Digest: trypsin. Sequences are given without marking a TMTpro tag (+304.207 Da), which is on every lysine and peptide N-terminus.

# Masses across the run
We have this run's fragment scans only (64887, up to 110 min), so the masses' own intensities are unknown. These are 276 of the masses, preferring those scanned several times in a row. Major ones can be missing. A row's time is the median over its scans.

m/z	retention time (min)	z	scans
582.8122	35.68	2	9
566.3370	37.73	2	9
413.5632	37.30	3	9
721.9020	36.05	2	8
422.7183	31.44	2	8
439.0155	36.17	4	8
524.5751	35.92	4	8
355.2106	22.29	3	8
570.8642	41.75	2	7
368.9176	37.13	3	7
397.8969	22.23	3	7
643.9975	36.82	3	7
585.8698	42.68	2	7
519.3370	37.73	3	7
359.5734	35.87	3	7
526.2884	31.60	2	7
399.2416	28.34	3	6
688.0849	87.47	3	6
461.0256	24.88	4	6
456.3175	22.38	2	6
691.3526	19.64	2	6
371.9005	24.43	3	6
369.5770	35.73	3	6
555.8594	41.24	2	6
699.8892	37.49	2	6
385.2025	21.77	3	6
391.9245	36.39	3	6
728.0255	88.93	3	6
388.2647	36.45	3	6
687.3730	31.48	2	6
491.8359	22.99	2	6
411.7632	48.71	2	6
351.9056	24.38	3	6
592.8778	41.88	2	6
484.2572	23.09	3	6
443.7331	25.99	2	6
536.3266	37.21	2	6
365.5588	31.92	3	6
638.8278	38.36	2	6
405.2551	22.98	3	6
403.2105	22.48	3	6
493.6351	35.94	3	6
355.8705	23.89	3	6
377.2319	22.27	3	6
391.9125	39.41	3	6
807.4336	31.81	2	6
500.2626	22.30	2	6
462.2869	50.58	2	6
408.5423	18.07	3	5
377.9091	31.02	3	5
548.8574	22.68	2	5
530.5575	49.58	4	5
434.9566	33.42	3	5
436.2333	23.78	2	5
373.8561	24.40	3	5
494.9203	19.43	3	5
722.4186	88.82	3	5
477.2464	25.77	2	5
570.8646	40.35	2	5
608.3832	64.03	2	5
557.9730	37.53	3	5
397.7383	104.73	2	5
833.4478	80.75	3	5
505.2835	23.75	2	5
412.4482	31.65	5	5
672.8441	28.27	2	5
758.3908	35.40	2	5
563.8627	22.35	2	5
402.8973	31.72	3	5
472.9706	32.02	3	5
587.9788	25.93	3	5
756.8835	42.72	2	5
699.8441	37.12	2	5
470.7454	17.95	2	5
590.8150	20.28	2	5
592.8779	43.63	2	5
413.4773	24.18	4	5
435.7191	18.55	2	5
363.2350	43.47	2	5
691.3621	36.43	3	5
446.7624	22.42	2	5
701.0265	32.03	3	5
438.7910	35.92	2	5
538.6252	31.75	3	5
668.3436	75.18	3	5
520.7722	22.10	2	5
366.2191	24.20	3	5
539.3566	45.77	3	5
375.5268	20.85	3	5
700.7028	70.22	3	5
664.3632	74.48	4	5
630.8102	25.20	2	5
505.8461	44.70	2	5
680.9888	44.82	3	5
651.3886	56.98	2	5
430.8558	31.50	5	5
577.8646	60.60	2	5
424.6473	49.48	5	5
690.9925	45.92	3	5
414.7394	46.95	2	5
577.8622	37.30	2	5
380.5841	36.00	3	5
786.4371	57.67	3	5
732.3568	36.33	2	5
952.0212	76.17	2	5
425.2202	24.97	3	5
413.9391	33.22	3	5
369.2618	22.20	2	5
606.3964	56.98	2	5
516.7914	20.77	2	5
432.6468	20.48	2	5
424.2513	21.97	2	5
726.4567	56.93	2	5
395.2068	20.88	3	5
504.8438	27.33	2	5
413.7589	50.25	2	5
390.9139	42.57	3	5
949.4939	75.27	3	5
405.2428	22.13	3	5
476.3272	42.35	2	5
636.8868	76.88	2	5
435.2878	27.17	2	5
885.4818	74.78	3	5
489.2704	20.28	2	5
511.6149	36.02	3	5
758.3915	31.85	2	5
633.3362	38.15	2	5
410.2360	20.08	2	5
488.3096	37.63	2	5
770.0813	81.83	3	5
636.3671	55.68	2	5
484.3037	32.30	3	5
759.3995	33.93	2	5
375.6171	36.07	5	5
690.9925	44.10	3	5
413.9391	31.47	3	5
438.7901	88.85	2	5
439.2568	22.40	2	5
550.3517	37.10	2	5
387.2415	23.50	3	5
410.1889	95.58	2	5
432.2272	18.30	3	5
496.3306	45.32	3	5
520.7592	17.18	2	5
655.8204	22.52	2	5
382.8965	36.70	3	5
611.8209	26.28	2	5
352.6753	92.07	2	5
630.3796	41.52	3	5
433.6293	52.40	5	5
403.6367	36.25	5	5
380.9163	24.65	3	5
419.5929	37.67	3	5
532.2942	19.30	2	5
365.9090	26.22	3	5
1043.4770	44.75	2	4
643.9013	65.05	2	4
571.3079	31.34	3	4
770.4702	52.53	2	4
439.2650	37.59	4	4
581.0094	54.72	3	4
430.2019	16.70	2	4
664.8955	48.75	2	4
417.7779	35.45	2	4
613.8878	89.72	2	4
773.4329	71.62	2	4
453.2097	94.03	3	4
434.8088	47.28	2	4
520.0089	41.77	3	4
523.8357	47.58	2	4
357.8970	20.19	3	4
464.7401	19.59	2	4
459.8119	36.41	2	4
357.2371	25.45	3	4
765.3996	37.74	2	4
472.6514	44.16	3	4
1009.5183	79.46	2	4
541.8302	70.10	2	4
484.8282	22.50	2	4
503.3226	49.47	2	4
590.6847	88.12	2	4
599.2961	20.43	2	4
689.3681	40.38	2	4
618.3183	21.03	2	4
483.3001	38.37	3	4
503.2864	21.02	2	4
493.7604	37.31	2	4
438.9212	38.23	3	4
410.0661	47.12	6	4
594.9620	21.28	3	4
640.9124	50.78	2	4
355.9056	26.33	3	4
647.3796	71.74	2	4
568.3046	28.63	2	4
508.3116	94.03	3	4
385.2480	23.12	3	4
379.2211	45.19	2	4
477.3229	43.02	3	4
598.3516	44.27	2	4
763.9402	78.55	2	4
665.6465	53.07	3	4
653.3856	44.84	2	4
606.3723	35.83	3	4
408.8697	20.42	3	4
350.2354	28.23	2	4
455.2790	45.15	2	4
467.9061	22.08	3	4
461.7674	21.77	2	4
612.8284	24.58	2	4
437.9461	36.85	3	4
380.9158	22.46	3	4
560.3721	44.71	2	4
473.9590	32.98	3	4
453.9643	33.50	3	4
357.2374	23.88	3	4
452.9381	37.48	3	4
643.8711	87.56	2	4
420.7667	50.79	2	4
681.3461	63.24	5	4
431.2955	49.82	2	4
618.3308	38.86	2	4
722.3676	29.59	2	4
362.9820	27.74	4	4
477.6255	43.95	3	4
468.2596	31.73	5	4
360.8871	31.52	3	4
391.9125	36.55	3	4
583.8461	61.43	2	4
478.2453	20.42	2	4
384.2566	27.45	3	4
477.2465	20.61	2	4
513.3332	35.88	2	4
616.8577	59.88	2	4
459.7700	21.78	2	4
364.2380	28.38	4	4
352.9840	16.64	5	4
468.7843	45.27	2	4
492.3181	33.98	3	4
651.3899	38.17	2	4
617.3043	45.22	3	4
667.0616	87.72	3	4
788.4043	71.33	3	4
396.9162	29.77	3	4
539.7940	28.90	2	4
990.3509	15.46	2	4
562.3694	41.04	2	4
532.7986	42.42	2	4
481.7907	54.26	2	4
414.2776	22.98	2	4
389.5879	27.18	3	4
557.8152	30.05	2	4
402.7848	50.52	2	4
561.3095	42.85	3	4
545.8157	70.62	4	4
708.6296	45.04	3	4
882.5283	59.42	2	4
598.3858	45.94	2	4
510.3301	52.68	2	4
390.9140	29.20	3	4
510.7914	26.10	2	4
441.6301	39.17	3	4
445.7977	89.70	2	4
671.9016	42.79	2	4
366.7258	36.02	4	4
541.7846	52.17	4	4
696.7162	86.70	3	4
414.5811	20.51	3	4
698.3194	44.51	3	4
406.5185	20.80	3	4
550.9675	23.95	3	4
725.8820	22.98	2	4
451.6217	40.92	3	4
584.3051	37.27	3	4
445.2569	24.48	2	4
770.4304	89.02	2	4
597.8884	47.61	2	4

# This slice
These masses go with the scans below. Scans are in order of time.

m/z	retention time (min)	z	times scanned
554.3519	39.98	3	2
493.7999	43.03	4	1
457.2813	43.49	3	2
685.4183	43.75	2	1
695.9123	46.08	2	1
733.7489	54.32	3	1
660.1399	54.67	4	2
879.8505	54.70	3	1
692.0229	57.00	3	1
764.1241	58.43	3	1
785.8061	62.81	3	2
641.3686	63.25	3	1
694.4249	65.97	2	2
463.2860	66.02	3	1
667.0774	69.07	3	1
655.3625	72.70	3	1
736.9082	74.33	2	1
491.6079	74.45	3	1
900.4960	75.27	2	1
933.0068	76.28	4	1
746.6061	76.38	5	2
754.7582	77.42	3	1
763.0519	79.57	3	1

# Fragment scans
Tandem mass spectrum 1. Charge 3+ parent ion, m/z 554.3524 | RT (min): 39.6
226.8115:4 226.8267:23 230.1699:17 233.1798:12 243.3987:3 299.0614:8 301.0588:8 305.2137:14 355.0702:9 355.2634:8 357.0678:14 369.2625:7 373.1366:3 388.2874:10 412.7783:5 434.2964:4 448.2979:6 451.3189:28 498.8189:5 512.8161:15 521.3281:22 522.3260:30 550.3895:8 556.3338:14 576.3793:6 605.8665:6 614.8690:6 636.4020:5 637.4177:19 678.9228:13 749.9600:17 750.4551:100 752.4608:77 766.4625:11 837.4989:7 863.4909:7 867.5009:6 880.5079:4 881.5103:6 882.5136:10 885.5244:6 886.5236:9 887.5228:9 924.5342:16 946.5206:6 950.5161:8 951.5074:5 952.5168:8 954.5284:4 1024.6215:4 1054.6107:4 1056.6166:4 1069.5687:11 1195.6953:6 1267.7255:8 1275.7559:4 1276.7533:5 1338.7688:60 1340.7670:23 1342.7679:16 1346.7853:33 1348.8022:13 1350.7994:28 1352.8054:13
Fragment annotation:
ion	m/z
y1	451.3189
y2	550.3895
y3	637.4177
y4	766.4625
y5	837.4989
y6	924.5342
b1²⁺	369.2625
b2²⁺	412.7783
b3²⁺	448.2979
b4	1024.6215
b4²⁺	512.8161
b5²⁺	556.3338
b6²⁺	605.8665
y1-NH3	434.2964
tag ion	305.2137
Top hit: KSAESVK
Estimated confidence: confident
Not ruled out: none in contention

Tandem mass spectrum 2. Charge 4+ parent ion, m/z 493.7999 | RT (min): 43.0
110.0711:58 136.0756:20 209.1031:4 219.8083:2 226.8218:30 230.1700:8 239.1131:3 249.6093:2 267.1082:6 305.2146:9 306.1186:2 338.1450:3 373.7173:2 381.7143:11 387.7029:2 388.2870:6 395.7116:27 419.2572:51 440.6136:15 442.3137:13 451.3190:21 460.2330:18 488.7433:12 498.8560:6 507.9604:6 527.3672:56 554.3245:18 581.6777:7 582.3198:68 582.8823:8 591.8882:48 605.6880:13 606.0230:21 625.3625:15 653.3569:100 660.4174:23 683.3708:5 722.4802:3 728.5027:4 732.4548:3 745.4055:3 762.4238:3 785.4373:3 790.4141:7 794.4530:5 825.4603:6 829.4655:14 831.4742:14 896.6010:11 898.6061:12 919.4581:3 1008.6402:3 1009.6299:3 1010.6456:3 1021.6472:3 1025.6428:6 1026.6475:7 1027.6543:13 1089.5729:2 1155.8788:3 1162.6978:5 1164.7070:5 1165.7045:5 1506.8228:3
Fragment annotation:
ion	m/z
y1	451.3190
y2²⁺	442.3137
y3²⁺	498.8560
y4²⁺	527.3672
y5²⁺	591.8882
y6²⁺	660.4174
y6³⁺	440.6136
b1	419.2572
b2	582.3198
b3	653.3569
b4	790.4141
b4²⁺	395.7116
b5	919.4581
b5²⁺	460.2330
b6²⁺	488.7433
b7	1089.5729
b8³⁺	507.9604
y5-H2O²⁺	582.8823
a2	554.3245
a3	625.3625
a4	762.4238
int(AH)	209.1031
int(HE-CO)	239.1131
int(HE)	267.1082
int(AHE)	338.1450
int(EGLK)	732.4548
imm. H	110.0711
imm. Y	136.0756
tag ion	305.2146
Top hit: NYAHEGLKK
Estimated confidence: confident
Not ruled out: none in contention

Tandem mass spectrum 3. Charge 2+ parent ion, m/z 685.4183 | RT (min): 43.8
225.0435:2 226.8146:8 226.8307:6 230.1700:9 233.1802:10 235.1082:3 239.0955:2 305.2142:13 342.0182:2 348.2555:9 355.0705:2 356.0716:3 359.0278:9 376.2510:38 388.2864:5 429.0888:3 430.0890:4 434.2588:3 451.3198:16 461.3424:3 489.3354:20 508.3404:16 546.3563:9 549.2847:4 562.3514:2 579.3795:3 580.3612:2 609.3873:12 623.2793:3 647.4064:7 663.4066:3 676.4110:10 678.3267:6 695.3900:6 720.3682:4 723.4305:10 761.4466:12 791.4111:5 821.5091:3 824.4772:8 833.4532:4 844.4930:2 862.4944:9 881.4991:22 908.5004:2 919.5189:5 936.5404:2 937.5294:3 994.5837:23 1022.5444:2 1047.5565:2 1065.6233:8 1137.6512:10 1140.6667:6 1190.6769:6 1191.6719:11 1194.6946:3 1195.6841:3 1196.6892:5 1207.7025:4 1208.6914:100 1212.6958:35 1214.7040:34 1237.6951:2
Fragment annotation:
ion	m/z
y1	451.3198
y2	508.3404
y3	609.3873
y4	723.4305
y5	824.4772
y6	881.4991
y7	994.5837
b1	376.2510
b2	489.3354
b3	546.3563
b4	647.4064
b5	761.4466
b6	862.4944
b7	919.5189
a1	348.2555
a2	461.3424
precursor-H2O²⁺	676.4110
tag ion	305.2142
Top hit: ALGTNTGK
Estimated confidence: confident
Not ruled out: none in contention

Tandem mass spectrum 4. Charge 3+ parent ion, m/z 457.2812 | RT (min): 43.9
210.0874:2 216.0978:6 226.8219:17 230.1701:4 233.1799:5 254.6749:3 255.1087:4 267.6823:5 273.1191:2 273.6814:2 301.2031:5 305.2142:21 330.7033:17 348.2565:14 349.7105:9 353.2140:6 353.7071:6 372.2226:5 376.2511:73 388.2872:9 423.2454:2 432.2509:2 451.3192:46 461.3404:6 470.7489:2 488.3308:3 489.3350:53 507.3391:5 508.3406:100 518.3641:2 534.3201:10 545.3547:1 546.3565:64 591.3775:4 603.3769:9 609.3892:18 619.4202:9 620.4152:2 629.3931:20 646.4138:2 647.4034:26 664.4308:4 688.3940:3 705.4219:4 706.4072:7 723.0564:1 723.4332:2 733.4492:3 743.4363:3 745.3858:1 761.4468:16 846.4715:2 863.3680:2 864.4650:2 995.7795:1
The same neutral mass as scan 3, in a different charge state and at about the same time. The peaks in common include that scan's b2, b3, b4, b5, y1, y2, y3 and y4.
Fragment annotation:
ion	m/z
y1	451.3192
y2	508.3406
y2²⁺	254.6749
y3	609.3892
y4	723.4332
b1	376.2511
b2	489.3350
b3	546.3565
b4	647.4034
b5	761.4468
y3-H2O	591.3775
y4-H2O	705.4219
y4-NH3	706.4072
y4-H2O²⁺	353.2140
y4-NH3²⁺	353.7071
y6-H2O²⁺	432.2509
b4-H2O	629.3931
b5-H2O	743.4363
a1	348.2565
a2	461.3404
a3	518.3641
a5	733.4492
int(TN)	216.0978
int(GTN-H2O)	255.1087
int(GTN)	273.1191
tag ion	305.2142
Top hit: ALGTNTGK
Estimated confidence: confident
Not ruled out: none in contention

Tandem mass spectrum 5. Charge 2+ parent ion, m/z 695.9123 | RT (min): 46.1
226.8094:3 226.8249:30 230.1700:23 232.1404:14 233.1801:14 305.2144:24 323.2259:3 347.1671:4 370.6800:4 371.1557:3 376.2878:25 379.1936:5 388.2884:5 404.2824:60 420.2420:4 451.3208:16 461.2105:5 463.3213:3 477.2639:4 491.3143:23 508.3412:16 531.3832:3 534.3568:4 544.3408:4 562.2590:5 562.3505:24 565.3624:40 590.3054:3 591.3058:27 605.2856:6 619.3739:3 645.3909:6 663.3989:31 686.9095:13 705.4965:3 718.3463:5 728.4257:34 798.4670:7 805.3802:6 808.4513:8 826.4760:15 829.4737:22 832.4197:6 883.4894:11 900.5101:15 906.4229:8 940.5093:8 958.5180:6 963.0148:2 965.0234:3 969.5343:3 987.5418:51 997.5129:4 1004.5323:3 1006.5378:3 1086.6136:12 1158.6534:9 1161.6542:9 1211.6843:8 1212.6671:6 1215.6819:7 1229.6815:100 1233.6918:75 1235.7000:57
Fragment annotation:
ion	m/z
y1	451.3208
y2	508.3412
y3	565.3624
y4	728.4257
y5	829.4737
y6	900.5101
y7	987.5418
b1	404.2824
b2	491.3143
b3	562.3505
b4	663.3989
b6	883.4894
b7	940.5093
y7-H2O	969.5343
b3-H2O	544.3408
b4-H2O	645.3909
b5-H2O	808.4513
a1	376.2878
a2	463.3213
a3	534.3568
precursor-H2O²⁺	686.9095
tag ion	305.2144
Top hit: VSATYGGK
Estimated confidence: confident
Not ruled out: none in contention

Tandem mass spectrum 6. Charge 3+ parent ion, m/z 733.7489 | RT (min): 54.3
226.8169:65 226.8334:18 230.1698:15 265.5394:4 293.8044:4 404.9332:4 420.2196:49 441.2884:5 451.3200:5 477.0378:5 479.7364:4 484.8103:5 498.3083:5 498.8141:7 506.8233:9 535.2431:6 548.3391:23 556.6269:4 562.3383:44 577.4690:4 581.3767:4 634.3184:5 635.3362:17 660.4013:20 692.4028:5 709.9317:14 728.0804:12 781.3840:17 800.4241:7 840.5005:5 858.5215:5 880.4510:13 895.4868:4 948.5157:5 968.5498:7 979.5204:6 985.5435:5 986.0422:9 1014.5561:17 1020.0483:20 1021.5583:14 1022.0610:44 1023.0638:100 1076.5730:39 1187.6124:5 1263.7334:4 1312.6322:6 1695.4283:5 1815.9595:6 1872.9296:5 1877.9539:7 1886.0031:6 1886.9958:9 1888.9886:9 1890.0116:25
Fragment annotation:
ion	m/z
y4	420.2196
y5	535.2431
y6	634.3184
y7	781.3840
y8	880.4510
y9	979.5204
y10	1076.5730
b3²⁺	441.2884
b4²⁺	498.3083
b5²⁺	562.3383
b7²⁺	660.4013
b8²⁺	709.9317
y11-NH3	1187.6124
precursor-NH3³⁺	728.0804
Top hit: GKSNQPVVFVDSTGR
Estimated confidence: confident
Not ruled out: none in contention

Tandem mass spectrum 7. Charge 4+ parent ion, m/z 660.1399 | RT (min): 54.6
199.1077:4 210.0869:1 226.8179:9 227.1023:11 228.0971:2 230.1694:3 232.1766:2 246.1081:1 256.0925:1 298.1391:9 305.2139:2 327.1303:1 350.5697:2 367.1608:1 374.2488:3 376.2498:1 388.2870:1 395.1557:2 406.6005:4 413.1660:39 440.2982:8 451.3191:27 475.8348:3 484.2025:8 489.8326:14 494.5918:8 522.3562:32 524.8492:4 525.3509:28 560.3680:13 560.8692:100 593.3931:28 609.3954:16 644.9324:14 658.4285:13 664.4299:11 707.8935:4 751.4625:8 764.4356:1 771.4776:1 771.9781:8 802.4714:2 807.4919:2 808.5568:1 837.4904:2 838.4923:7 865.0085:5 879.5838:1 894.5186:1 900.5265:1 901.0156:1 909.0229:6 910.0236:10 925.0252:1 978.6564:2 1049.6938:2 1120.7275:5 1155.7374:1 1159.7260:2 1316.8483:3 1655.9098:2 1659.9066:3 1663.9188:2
Fragment annotation:
ion	m/z
y1	451.3191
y2	522.3562
y3	593.3931
y4	664.4299
y5	751.4625
y6	838.4923
b2	808.5568
b3	879.5838
b3²⁺	440.2982
b4	978.6564
b4²⁺	489.8326
b5	1049.6938
b5²⁺	525.3509
b6	1120.7275
b6²⁺	560.8692
b7²⁺	609.3954
b8	1316.8483
b10²⁺	771.9781
b11²⁺	807.4919
b12²⁺	865.0085
b13²⁺	900.5265
int(PE-CO)	199.1077
int(PE)	227.1023
int(ASS-H2O)	228.0971
int(ASS)	246.1081
int(PEA)	298.1391
int(PEAD)	413.1660
int(PEADA)	484.2025
tag ion	305.2139
Top hit: KAAVAAPVPEADASSAAAK
Estimated confidence: confident
Not ruled out: none in contention

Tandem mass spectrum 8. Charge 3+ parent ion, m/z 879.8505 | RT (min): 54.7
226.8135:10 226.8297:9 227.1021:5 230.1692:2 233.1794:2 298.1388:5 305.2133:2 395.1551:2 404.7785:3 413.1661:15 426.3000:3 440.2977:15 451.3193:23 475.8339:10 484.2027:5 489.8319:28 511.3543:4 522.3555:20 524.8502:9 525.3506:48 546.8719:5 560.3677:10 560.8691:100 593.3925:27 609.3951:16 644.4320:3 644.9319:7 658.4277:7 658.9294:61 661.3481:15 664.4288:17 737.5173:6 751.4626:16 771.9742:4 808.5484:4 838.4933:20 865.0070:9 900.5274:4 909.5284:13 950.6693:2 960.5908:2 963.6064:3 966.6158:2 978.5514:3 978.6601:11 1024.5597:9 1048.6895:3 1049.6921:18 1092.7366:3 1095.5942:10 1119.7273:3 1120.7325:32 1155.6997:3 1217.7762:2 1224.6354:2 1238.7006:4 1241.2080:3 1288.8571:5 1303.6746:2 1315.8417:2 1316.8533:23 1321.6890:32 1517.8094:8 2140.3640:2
Same neutral mass as scan 7, in a different charge state and at about the same time. Recurring here: scan 7's b12²⁺, b13²⁺, y1, y2, y3, y4, y5 and y6.
Fragment annotation:
ion	m/z
y1	451.3193
y2	522.3555
y3	593.3925
y4	664.4288
y5	751.4626
y6	838.4933
y7	909.5284
y8	1024.5597
y9	1095.5942
y10	1224.6354
y11	1321.6890
y11²⁺	661.3481
y13	1517.8094
b1	737.5173
b2	808.5484
b2²⁺	404.7785
b3²⁺	440.2977
b4	978.6601
b4²⁺	489.8319
b5	1049.6921
b5²⁺	525.3506
b6	1120.7325
b6²⁺	560.8691
b7	1217.7762
b7²⁺	609.3951
b8	1316.8533
b8²⁺	658.9294
b10²⁺	771.9742
b12²⁺	865.0070
b13²⁺	900.5274
y11-H2O	1303.6746
b15-H2O²⁺	978.5514
a6	1092.7366
a8	1288.8571
int(PE)	227.1021
int(PEA)	298.1388
int(PEAD)	413.1661
int(PEADA)	484.2027
tag ion	305.2133
Top hit: KAAVAAPVPEADASSAAAK
Estimated confidence: confident
Not ruled out: none in contention

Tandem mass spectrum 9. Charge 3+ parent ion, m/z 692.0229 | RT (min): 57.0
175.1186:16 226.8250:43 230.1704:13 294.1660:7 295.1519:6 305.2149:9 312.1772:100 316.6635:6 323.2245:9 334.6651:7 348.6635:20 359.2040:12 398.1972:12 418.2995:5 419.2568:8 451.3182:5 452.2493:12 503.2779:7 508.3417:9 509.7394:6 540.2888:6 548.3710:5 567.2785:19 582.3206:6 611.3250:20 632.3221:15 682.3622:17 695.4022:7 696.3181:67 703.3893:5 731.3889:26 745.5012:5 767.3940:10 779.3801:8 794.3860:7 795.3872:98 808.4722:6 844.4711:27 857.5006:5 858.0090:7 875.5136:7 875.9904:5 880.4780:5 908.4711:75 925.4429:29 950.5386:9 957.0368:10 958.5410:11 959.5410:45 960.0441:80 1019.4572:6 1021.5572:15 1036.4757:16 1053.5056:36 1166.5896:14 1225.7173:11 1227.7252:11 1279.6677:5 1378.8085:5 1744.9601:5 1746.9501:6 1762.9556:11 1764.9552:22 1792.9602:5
Fragment annotation:
ion	m/z
y1	175.1186
y2	312.1772
y4	540.2888
y5	611.3250
y6	682.3622
y8	925.4429
y9	1053.5056
y10	1166.5896
y11	1279.6677
b1	452.2493
b2	567.2785
b3	696.3181
b4	795.3872
b5	908.4711
b6	1021.5572
y2-H2O	294.1660
y2-NH3	295.1519
y7-NH3	779.3801
y9-NH3	1036.4757
b2-CH4SO	503.2779
b3-CH4SO	632.3221
b4-CH4SO	731.3889
b5-CH4SO	844.4711
a4	767.3940
a5	880.4780
tag ion	305.2149
Top hit: M[+15.9949]DEVLIQENAALDHR
Estimated confidence: confident
Not ruled out: none in contention

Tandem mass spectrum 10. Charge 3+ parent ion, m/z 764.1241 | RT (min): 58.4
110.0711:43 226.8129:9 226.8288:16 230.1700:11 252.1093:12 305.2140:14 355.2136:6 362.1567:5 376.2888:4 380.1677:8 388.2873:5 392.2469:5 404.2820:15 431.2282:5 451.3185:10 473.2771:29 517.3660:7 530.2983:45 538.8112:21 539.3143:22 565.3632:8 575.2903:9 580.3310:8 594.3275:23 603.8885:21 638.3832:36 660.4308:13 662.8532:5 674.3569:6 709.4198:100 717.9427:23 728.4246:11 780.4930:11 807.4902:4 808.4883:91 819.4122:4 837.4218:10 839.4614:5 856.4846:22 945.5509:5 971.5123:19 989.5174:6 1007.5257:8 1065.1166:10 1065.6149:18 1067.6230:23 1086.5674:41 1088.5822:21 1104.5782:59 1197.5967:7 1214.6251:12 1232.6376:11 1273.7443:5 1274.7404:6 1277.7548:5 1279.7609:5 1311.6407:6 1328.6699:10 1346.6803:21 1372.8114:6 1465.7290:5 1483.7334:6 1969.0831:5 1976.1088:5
Fragment annotation:
ion	m/z
y1	451.3185
y2	565.3632
y3	728.4246
y4	856.4846
y5	971.5123
b1	404.2820
b2	517.3660
b5²⁺	603.8885
b6²⁺	660.4308
b7²⁺	717.9427
y4-NH3	839.4614
a1	376.2888
tag ion	305.2140
Top hit: VLKEQIN[+0.9840]QYNK
Estimated confidence: confident
Not ruled out: none in contention

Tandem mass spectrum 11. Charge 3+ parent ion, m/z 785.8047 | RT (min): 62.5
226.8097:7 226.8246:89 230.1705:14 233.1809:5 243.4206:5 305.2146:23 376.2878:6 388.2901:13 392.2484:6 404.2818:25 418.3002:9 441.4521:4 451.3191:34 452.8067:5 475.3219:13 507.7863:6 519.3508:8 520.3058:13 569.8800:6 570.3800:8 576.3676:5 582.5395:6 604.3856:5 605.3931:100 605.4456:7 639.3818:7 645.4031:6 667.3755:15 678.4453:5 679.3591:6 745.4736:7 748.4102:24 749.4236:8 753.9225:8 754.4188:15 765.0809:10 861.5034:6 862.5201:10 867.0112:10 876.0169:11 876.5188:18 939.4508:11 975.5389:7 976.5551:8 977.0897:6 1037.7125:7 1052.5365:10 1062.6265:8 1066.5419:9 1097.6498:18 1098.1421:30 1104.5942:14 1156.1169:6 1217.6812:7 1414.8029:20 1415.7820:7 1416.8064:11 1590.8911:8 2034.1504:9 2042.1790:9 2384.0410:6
Fragment annotation: nothing assigned
Top hit: unknown

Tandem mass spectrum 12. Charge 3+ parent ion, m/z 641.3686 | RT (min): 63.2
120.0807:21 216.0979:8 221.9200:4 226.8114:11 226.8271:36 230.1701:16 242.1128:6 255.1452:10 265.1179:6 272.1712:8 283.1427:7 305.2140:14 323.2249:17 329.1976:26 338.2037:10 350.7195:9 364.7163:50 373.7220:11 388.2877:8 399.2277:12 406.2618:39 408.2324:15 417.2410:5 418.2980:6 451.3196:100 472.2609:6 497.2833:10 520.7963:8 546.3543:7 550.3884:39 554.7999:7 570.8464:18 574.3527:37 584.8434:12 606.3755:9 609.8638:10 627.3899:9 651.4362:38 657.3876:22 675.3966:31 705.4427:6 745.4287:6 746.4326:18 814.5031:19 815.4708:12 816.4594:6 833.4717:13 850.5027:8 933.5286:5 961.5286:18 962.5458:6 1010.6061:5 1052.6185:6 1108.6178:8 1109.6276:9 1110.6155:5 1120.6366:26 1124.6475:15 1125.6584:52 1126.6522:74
Fragment annotation:
ion	m/z
y1	451.3196
y2	550.3884
y3	651.4362
y4	814.5031
b1	406.2618
b3	574.3527
b4	675.3966
b5	746.4326
b6	833.4717
b7	961.5286
b4-H2O	657.3876
a3	546.3543
a7	933.5286
int(SQ)	216.0979
int(YT)	265.1179
imm. F	120.0807
tag ion	305.2140
Top hit: TPATASQFYTVK
Estimated confidence: confident
Not ruled out: none in contention

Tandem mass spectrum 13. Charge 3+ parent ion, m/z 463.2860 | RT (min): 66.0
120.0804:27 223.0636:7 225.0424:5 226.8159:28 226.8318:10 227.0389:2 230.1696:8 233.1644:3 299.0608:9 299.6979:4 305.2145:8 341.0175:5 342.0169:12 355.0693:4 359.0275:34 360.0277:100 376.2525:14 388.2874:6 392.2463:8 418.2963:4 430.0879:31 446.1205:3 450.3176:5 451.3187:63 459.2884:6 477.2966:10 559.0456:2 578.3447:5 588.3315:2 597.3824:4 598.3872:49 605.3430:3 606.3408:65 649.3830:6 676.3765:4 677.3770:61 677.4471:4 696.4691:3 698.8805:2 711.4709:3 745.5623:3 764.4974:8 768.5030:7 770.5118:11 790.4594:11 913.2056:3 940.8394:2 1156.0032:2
Fragment annotation:
ion	m/z
y1	451.3187
y2	598.3872
y2²⁺	299.6979
y3	711.4709
b1	376.2525
b2	477.2966
b3	606.3408
b4	677.3770
b5	790.4594
y4-H2O	764.4974
b2-H2O	459.2884
b3-H2O	588.3315
a3	578.3447
a4	649.3830
imm. F	120.0804
tag ion	305.2145
Top hit: ATEALFK
Estimated confidence: confident
Not ruled out: none in contention

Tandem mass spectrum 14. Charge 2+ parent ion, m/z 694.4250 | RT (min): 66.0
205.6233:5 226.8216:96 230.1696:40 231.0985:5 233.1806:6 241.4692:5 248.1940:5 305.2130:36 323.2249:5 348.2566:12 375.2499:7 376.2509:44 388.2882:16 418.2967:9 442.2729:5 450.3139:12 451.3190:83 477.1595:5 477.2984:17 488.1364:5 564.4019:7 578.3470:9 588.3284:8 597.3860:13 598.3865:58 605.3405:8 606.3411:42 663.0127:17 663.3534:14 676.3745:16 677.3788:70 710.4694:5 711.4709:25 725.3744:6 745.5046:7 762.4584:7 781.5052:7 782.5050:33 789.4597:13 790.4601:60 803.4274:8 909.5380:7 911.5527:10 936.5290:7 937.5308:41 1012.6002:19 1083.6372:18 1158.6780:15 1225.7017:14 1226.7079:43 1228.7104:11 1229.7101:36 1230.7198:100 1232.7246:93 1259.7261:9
Same neutral mass as scan 13, at another charge and at about the same time. Recurring here: that scan's b1, b2, b3, b4, b5, y1, y2 and y3.
Fragment annotation:
ion	m/z
y1	451.3190
y2	598.3865
y3	711.4709
y4	782.5050
y5	911.5527
y6	1012.6002
b1	376.2509
b2	477.2984
b3	606.3411
b4	677.3788
b5	790.4601
b6	937.5308
b3-H2O	588.3284
a1	348.2566
a3	578.3470
a6	909.5380
int(TE)	231.0985
tag ion	305.2130
Top hit: ATEALFK
Estimated confidence: confident
Not ruled out: none in contention

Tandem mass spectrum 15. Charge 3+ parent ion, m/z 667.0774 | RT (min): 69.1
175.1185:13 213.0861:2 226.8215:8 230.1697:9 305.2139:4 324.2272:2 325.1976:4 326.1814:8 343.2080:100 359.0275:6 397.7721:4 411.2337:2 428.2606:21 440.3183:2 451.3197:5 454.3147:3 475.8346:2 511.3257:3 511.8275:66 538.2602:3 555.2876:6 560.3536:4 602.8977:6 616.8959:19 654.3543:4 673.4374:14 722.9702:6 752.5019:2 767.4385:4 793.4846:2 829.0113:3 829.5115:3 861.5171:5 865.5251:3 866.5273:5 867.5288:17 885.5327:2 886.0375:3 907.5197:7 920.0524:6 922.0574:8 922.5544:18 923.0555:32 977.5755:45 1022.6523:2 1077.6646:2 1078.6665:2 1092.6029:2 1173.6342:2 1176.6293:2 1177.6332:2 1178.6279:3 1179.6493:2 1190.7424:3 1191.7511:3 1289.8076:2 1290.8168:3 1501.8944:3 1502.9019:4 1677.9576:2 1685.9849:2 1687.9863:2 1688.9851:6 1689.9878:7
Fragment annotation:
ion	m/z
y1	175.1185
y3	343.2080
y5	555.2876
y6	654.3543
y7	767.4385
y9	977.5755
y10	1092.6029
b2²⁺	397.7721
b3²⁺	454.3147
b4	1022.6523
b4²⁺	511.8275
b5²⁺	560.3536
b6²⁺	616.8959
b7²⁺	673.4374
b8²⁺	722.9702
b10²⁺	829.0113
y3-H2O	325.1976
y3-NH3	326.1814
y5-NH3	538.2602
int(DP)	213.0861
int(PIL)	324.2272
tag ion	305.2139
b10²⁺ 13C	829.5115
Top hit: GKIDPILVPDPAR
Estimated confidence: confident
Not ruled out: none in contention

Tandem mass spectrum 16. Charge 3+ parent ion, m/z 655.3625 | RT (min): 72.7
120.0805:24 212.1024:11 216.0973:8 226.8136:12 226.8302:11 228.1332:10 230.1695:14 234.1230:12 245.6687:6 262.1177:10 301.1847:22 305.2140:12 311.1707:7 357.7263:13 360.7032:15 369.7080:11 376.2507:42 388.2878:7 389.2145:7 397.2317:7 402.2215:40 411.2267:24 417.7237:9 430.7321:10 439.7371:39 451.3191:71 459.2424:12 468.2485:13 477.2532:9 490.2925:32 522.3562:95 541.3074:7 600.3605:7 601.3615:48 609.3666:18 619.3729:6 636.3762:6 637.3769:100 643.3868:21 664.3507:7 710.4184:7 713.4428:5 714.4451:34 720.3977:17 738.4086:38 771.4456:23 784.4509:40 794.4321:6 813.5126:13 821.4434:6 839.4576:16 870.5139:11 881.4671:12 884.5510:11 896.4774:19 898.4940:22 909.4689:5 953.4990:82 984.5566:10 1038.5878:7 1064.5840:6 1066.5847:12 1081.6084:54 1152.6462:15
Fragment annotation:
ion	m/z
y1	451.3191
y2	522.3562
y3	637.3769
y4	784.4509
y5	898.4940
b1	376.2507
b3	490.2925
b5	738.4086
b6	839.4576
b7	896.4774
b8	953.4990
b9	1066.5847
y3-H2O	619.3729
y5-NH3	881.4671
b5-H2O	720.3977
b6-H2O	821.4434
a5	710.4184
a9	1038.5878
int(TGG)	216.0973
int(LN)	228.1332
int(NF-CO)	234.1230
int(NF)	262.1177
imm. F	120.0805
tag ion	305.2140
Top hit: AGGFTTGGLNFDAK
Estimated confidence: confident
Not ruled out: none in contention
Apparently also in the isolation window: APQLVAPNVQGGLQLR/3 at m/z 655.72, with b3 601.3615, y6 643.3868, b4 714.4451, y7 771.4456, b5 813.5126, y8 870.5139, b6 884.5510, y9 984.5566, y10 1081.6084, y11 1152.6462

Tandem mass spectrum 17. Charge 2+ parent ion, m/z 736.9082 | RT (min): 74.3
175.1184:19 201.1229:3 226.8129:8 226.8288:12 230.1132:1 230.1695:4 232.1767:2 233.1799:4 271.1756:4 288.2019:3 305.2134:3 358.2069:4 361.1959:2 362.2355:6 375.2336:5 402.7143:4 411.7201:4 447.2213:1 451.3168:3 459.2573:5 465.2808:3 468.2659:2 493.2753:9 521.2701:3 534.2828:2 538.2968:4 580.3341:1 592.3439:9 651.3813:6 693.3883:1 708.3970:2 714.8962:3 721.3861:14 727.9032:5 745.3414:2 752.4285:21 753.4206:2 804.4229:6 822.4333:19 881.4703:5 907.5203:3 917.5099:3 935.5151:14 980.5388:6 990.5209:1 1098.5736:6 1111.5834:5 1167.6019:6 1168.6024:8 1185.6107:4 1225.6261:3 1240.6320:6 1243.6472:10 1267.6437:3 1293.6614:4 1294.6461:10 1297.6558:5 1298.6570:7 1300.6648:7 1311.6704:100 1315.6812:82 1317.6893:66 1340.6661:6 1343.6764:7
Fragment annotation:
ion	m/z
y1	175.1184
y2	288.2019
y3	375.2336
y4	538.2968
y5	651.3813
y6	752.4285
y7	881.4703
y8	980.5388
y9	1111.5834
b1	362.2355
b2	493.2753
b3	592.3439
b4	721.3861
b5	822.4333
b6	935.5151
b7	1098.5736
b8	1185.6107
y2-NH3	271.1756
y3-NH3	358.2069
y4-NH3	521.2701
b5-H2O	804.4229
b6-H2O	917.5099
b8-H2O	1167.6019
a2	465.2808
a4	693.3883
a6	907.5203
precursor-H2O²⁺	727.9032
tag ion	305.2134
b8-H2O 13C	1168.6024
Top hit: GMVETLYSIR
Estimated confidence: confident
Not ruled out: none in contention

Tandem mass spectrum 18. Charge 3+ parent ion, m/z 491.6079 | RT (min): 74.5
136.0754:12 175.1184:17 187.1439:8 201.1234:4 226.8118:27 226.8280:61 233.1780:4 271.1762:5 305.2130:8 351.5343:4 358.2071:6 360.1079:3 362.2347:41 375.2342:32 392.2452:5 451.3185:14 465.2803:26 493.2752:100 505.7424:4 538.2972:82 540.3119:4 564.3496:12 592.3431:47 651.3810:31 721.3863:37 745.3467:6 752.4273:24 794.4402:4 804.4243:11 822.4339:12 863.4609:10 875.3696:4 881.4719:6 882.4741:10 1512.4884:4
The same neutral mass as scan 17, at another charge and at about the same time. Recurring here: that scan's b4, b5, y1, y3, y4, y5, y6 and y7.
Fragment annotation:
ion	m/z
y1	175.1184
y3	375.2342
y4	538.2972
y5	651.3810
y6	752.4273
y7	881.4719
b1	362.2347
b2	493.2752
b3	592.3431
b4	721.3863
b5	822.4339
y2-NH3	271.1762
y3-NH3	358.2071
y7-H2O	863.4609
b5-H2O	804.4243
a2	465.2803
a3	564.3496
a5	794.4402
int(SI)	201.1234
imm. Y	136.0754
tag ion	305.2130
Top hit: GMVETLYSIR
Estimated confidence: confident
Not ruled out: none in contention

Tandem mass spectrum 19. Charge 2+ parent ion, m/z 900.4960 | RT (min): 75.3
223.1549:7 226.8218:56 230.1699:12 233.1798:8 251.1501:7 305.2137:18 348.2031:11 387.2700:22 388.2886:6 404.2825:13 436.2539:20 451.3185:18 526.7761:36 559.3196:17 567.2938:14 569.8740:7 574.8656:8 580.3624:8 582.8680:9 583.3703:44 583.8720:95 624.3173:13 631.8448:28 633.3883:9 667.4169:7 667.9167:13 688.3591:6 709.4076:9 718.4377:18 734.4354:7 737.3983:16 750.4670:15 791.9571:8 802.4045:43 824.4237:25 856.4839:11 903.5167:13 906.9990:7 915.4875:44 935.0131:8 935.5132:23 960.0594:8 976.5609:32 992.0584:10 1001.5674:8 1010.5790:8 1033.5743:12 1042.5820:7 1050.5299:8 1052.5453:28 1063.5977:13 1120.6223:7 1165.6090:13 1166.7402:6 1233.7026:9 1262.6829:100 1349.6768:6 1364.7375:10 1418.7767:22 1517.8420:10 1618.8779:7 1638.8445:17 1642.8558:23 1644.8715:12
Fragment annotation:
ion	m/z
y1	451.3185
y2	580.3624
y4	750.4670
y6	976.5609
y7	1063.5977
y9	1233.7026
y10	1364.7375
b1	436.2539
b2	567.2938
b3	624.3173
b4	737.3983
b5	824.4237
b7	1050.5299
b10	1349.6768
a4	709.4076
tag ion	305.2137
Top hit: MMGLSPEGLEK
Estimated confidence: confident
Not ruled out: none in contention
Apparently also in the isolation window: VTGATKPATM[+15.9949]ETGLTVGVPLHINEGDVLR/4 at m/z 901.00, with y3 387.2700, y5 559.3196, b4 633.3883, y6 688.3591, b5 734.4354, y7 802.4045, y8 915.4875, y9 1052.5453, b6 1166.7402, y11 1262.6829, y13 1418.7767, y14 1517.8420, y15 1618.8779

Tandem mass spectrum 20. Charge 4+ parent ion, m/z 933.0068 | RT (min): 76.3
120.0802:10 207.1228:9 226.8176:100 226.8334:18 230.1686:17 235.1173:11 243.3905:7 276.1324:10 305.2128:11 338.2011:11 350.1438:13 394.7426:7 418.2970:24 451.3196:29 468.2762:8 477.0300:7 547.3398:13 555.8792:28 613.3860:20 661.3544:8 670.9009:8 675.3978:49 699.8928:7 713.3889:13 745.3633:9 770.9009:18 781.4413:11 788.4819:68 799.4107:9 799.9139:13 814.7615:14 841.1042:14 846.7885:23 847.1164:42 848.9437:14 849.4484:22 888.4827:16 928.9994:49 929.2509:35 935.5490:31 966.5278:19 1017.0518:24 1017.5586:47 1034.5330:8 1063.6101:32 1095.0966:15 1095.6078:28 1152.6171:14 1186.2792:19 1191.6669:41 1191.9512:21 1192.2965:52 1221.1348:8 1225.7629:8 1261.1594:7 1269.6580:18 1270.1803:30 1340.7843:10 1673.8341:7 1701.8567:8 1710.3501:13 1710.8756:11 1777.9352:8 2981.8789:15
Fragment annotation:
ion	m/z
y1	451.3196
y4²⁺	555.8792
y5	1225.7629
y5²⁺	613.3860
y6	1340.7843
y6²⁺	670.9009
y10²⁺	888.4827
y12²⁺	966.5278
y13²⁺	1017.0518
y15²⁺	1095.0966
y16²⁺	1152.6171
y17²⁺	1221.1348
y18²⁺	1269.6580
y18³⁺	846.7885
b1	418.2970
b2	547.3398
b3	675.3978
b4	788.4819
b5	935.5490
b6	1063.6101
b7	1191.6669
b9²⁺	713.3889
b10²⁺	770.9009
b11²⁺	799.4107
b12²⁺	848.9437
b16²⁺	1034.5330
y11-H2O²⁺	928.9994
y18-NH3²⁺	1261.1594
int(PH-CO)	207.1228
int(PH)	235.1173
int(FQ)	276.1324
int(PHD)	350.1438
imm. F	120.0802
tag ion	305.2128
b11²⁺ 13C	799.9139
y18³⁺ 13C	847.1164
b12²⁺ 13C	849.4484
y13²⁺ 13C	1017.5586
y15²⁺ 13C	1095.6078
Top hit: IEQLFQQPHDGVTGVNTGYDDLNKK
Estimated confidence: confident
Not ruled out: none in contention

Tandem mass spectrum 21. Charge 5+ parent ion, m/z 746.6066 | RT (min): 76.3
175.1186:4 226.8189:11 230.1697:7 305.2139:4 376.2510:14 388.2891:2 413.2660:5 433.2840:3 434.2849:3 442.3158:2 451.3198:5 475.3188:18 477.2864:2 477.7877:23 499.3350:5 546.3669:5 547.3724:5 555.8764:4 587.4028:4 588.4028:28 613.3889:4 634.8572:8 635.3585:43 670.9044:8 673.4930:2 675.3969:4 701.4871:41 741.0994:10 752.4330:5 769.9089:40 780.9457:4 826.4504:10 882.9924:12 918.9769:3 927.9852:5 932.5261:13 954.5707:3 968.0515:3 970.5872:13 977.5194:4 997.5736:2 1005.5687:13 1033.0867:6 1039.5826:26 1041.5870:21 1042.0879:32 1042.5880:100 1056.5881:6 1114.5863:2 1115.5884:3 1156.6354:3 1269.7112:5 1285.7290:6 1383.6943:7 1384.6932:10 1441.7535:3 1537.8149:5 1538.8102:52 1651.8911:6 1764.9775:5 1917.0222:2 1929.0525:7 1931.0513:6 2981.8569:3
The same neutral mass as scan 20, at another charge and at about the same time. The peaks in common include scan 20's b3, y1, y4²⁺, y5²⁺ and y6²⁺.
Fragment annotation:
ion	m/z
y1	451.3198
y2²⁺	442.3158
y3²⁺	499.3350
y4²⁺	555.8764
y5²⁺	613.3889
y6²⁺	670.9044
y7²⁺	752.4330
y8²⁺	780.9457
b3	675.3969
b14²⁺	927.9852
b15²⁺	977.5194
b14-H2O²⁺	918.9769
tag ion	305.2139
Top hit: IEQLFQQPHDGVTGVNTGYDDLNKK
Estimated confidence: probable
Not ruled out: none in contention
Apparently also in the isolation window: AVLLPGDLSDEKFAR/3 at m/z 747.10, with y1 175.1186, b2 475.3188, b3 588.4028, b4 701.4871, y5 954.5707, b7 970.5872, y8 1269.7112, b10 1285.7290, y10 1441.7535, y11 1538.8102, y12 1651.8911, y13 1764.9775

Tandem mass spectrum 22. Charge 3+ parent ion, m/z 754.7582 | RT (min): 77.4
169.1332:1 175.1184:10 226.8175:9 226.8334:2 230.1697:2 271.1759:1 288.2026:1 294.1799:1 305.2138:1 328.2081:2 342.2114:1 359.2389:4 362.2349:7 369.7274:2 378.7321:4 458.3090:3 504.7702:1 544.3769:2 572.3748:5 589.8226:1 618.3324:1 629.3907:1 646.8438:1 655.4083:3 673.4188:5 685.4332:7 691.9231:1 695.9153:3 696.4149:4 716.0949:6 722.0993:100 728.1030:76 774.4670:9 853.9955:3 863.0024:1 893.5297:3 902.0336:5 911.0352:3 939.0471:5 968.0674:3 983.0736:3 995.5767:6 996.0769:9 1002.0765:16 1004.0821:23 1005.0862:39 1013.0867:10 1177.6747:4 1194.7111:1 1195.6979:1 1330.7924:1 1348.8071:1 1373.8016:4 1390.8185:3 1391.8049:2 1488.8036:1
Fragment annotation:
ion	m/z
y1	175.1184
y2	288.2026
y3	359.2389
y4	458.3090
y6	685.4332
y8²⁺	504.7702
y10²⁺	589.8226
y11²⁺	618.3324
y12²⁺	646.8438
y14	1488.8036
b1	362.2349
b3	572.3748
b4	673.4188
b5	774.4670
y2-NH3	271.1759
y3-NH3	342.2114
y12-H3PO4	1194.7111
y14-H3PO4	1390.8185
y14-H3PO4²⁺	695.9153
y18-H3PO4²⁺	902.0336
b4-H2O	655.4083
b15-H3PO4²⁺	853.9955
b17-H3PO4²⁺	939.0471
a3	544.3769
precursor-H3PO4³⁺	722.0993
tag ion	305.2138
y14-H3PO4²⁺ 13C	696.4149
Top hit: GPLTTPVGGGIRS[+79.9663]LNVALR
Estimated confidence: confident
Not ruled out: none in contention

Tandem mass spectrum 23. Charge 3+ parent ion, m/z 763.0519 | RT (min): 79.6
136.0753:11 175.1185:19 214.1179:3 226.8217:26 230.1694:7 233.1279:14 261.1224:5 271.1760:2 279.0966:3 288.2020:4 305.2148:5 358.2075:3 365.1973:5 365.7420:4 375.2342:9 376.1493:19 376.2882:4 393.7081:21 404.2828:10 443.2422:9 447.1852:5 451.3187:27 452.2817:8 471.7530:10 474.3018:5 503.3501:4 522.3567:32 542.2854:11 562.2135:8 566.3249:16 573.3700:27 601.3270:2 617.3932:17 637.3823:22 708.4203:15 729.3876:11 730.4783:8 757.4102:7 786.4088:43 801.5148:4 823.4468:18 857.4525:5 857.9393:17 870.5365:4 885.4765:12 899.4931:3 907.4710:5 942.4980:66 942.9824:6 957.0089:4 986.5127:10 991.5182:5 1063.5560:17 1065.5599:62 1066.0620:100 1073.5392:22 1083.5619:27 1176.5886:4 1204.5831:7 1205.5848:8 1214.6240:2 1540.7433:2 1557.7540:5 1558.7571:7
Fragment annotation:
ion	m/z
y1	451.3187
y2	522.3567
y3	637.3823
y4	708.4203
y5	823.4468
y6	986.5127
y7	1083.5619
y7²⁺	542.2854
y12	1558.7571
b1	452.2817
b2	566.3249
b3	729.3876
b4	786.4088
b5	885.4765
b6	942.4980
b7	1073.5392
b8	1204.5831
y7-H2O	1065.5599
y12-H2O	1540.7433
a8	1176.5886
int(GVG)	214.1179
int(PY-CO)	233.1279
int(PY)	261.1224
int(YD)	279.0966
int(PYD)	376.1493
int(PYDA)	447.1852
int(PYDAD)	562.2135
imm. Y	136.0753
tag ion	305.2148
b8 13C	1205.5848
Top hit: FNYGVGMMPYDADAK
Estimated confidence: confident
Not ruled out: none in contention

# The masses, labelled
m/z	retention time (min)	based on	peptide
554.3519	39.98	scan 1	KSAESVK
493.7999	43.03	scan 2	NYAHEGLKK
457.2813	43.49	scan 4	ALGTNTGK
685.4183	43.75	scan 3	ALGTNTGK
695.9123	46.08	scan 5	VSATYGGK
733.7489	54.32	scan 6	GKSNQPVVFVDSTGR
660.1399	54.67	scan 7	KAAVAAPVPEADASSAAAK
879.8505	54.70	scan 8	KAAVAAPVPEADASSAAAK
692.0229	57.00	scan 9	M[+15.9949]DEVLIQENAALDHR
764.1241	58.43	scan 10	VLKEQIN[+0.9840]QYNK
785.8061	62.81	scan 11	unlabelled
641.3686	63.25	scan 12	TPATASQFYTVK
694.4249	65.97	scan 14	ATEALFK
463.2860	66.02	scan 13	ATEALFK
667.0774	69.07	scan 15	GKIDPILVPDPAR
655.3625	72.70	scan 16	AGGFTTGGLNFDAK
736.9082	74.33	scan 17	GMVETLYSIR
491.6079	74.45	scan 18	GMVETLYSIR
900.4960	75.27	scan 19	MMGLSPEGLEK
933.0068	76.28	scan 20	IEQLFQQPHDGVTGVNTGYDDLNKK
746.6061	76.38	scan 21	IEQLFQQPHDGVTGVNTGYDDLNKK
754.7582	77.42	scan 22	GPLTTPVGGGIRS[+79.9663]LNVALR
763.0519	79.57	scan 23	FNYGVGMMPYDADAK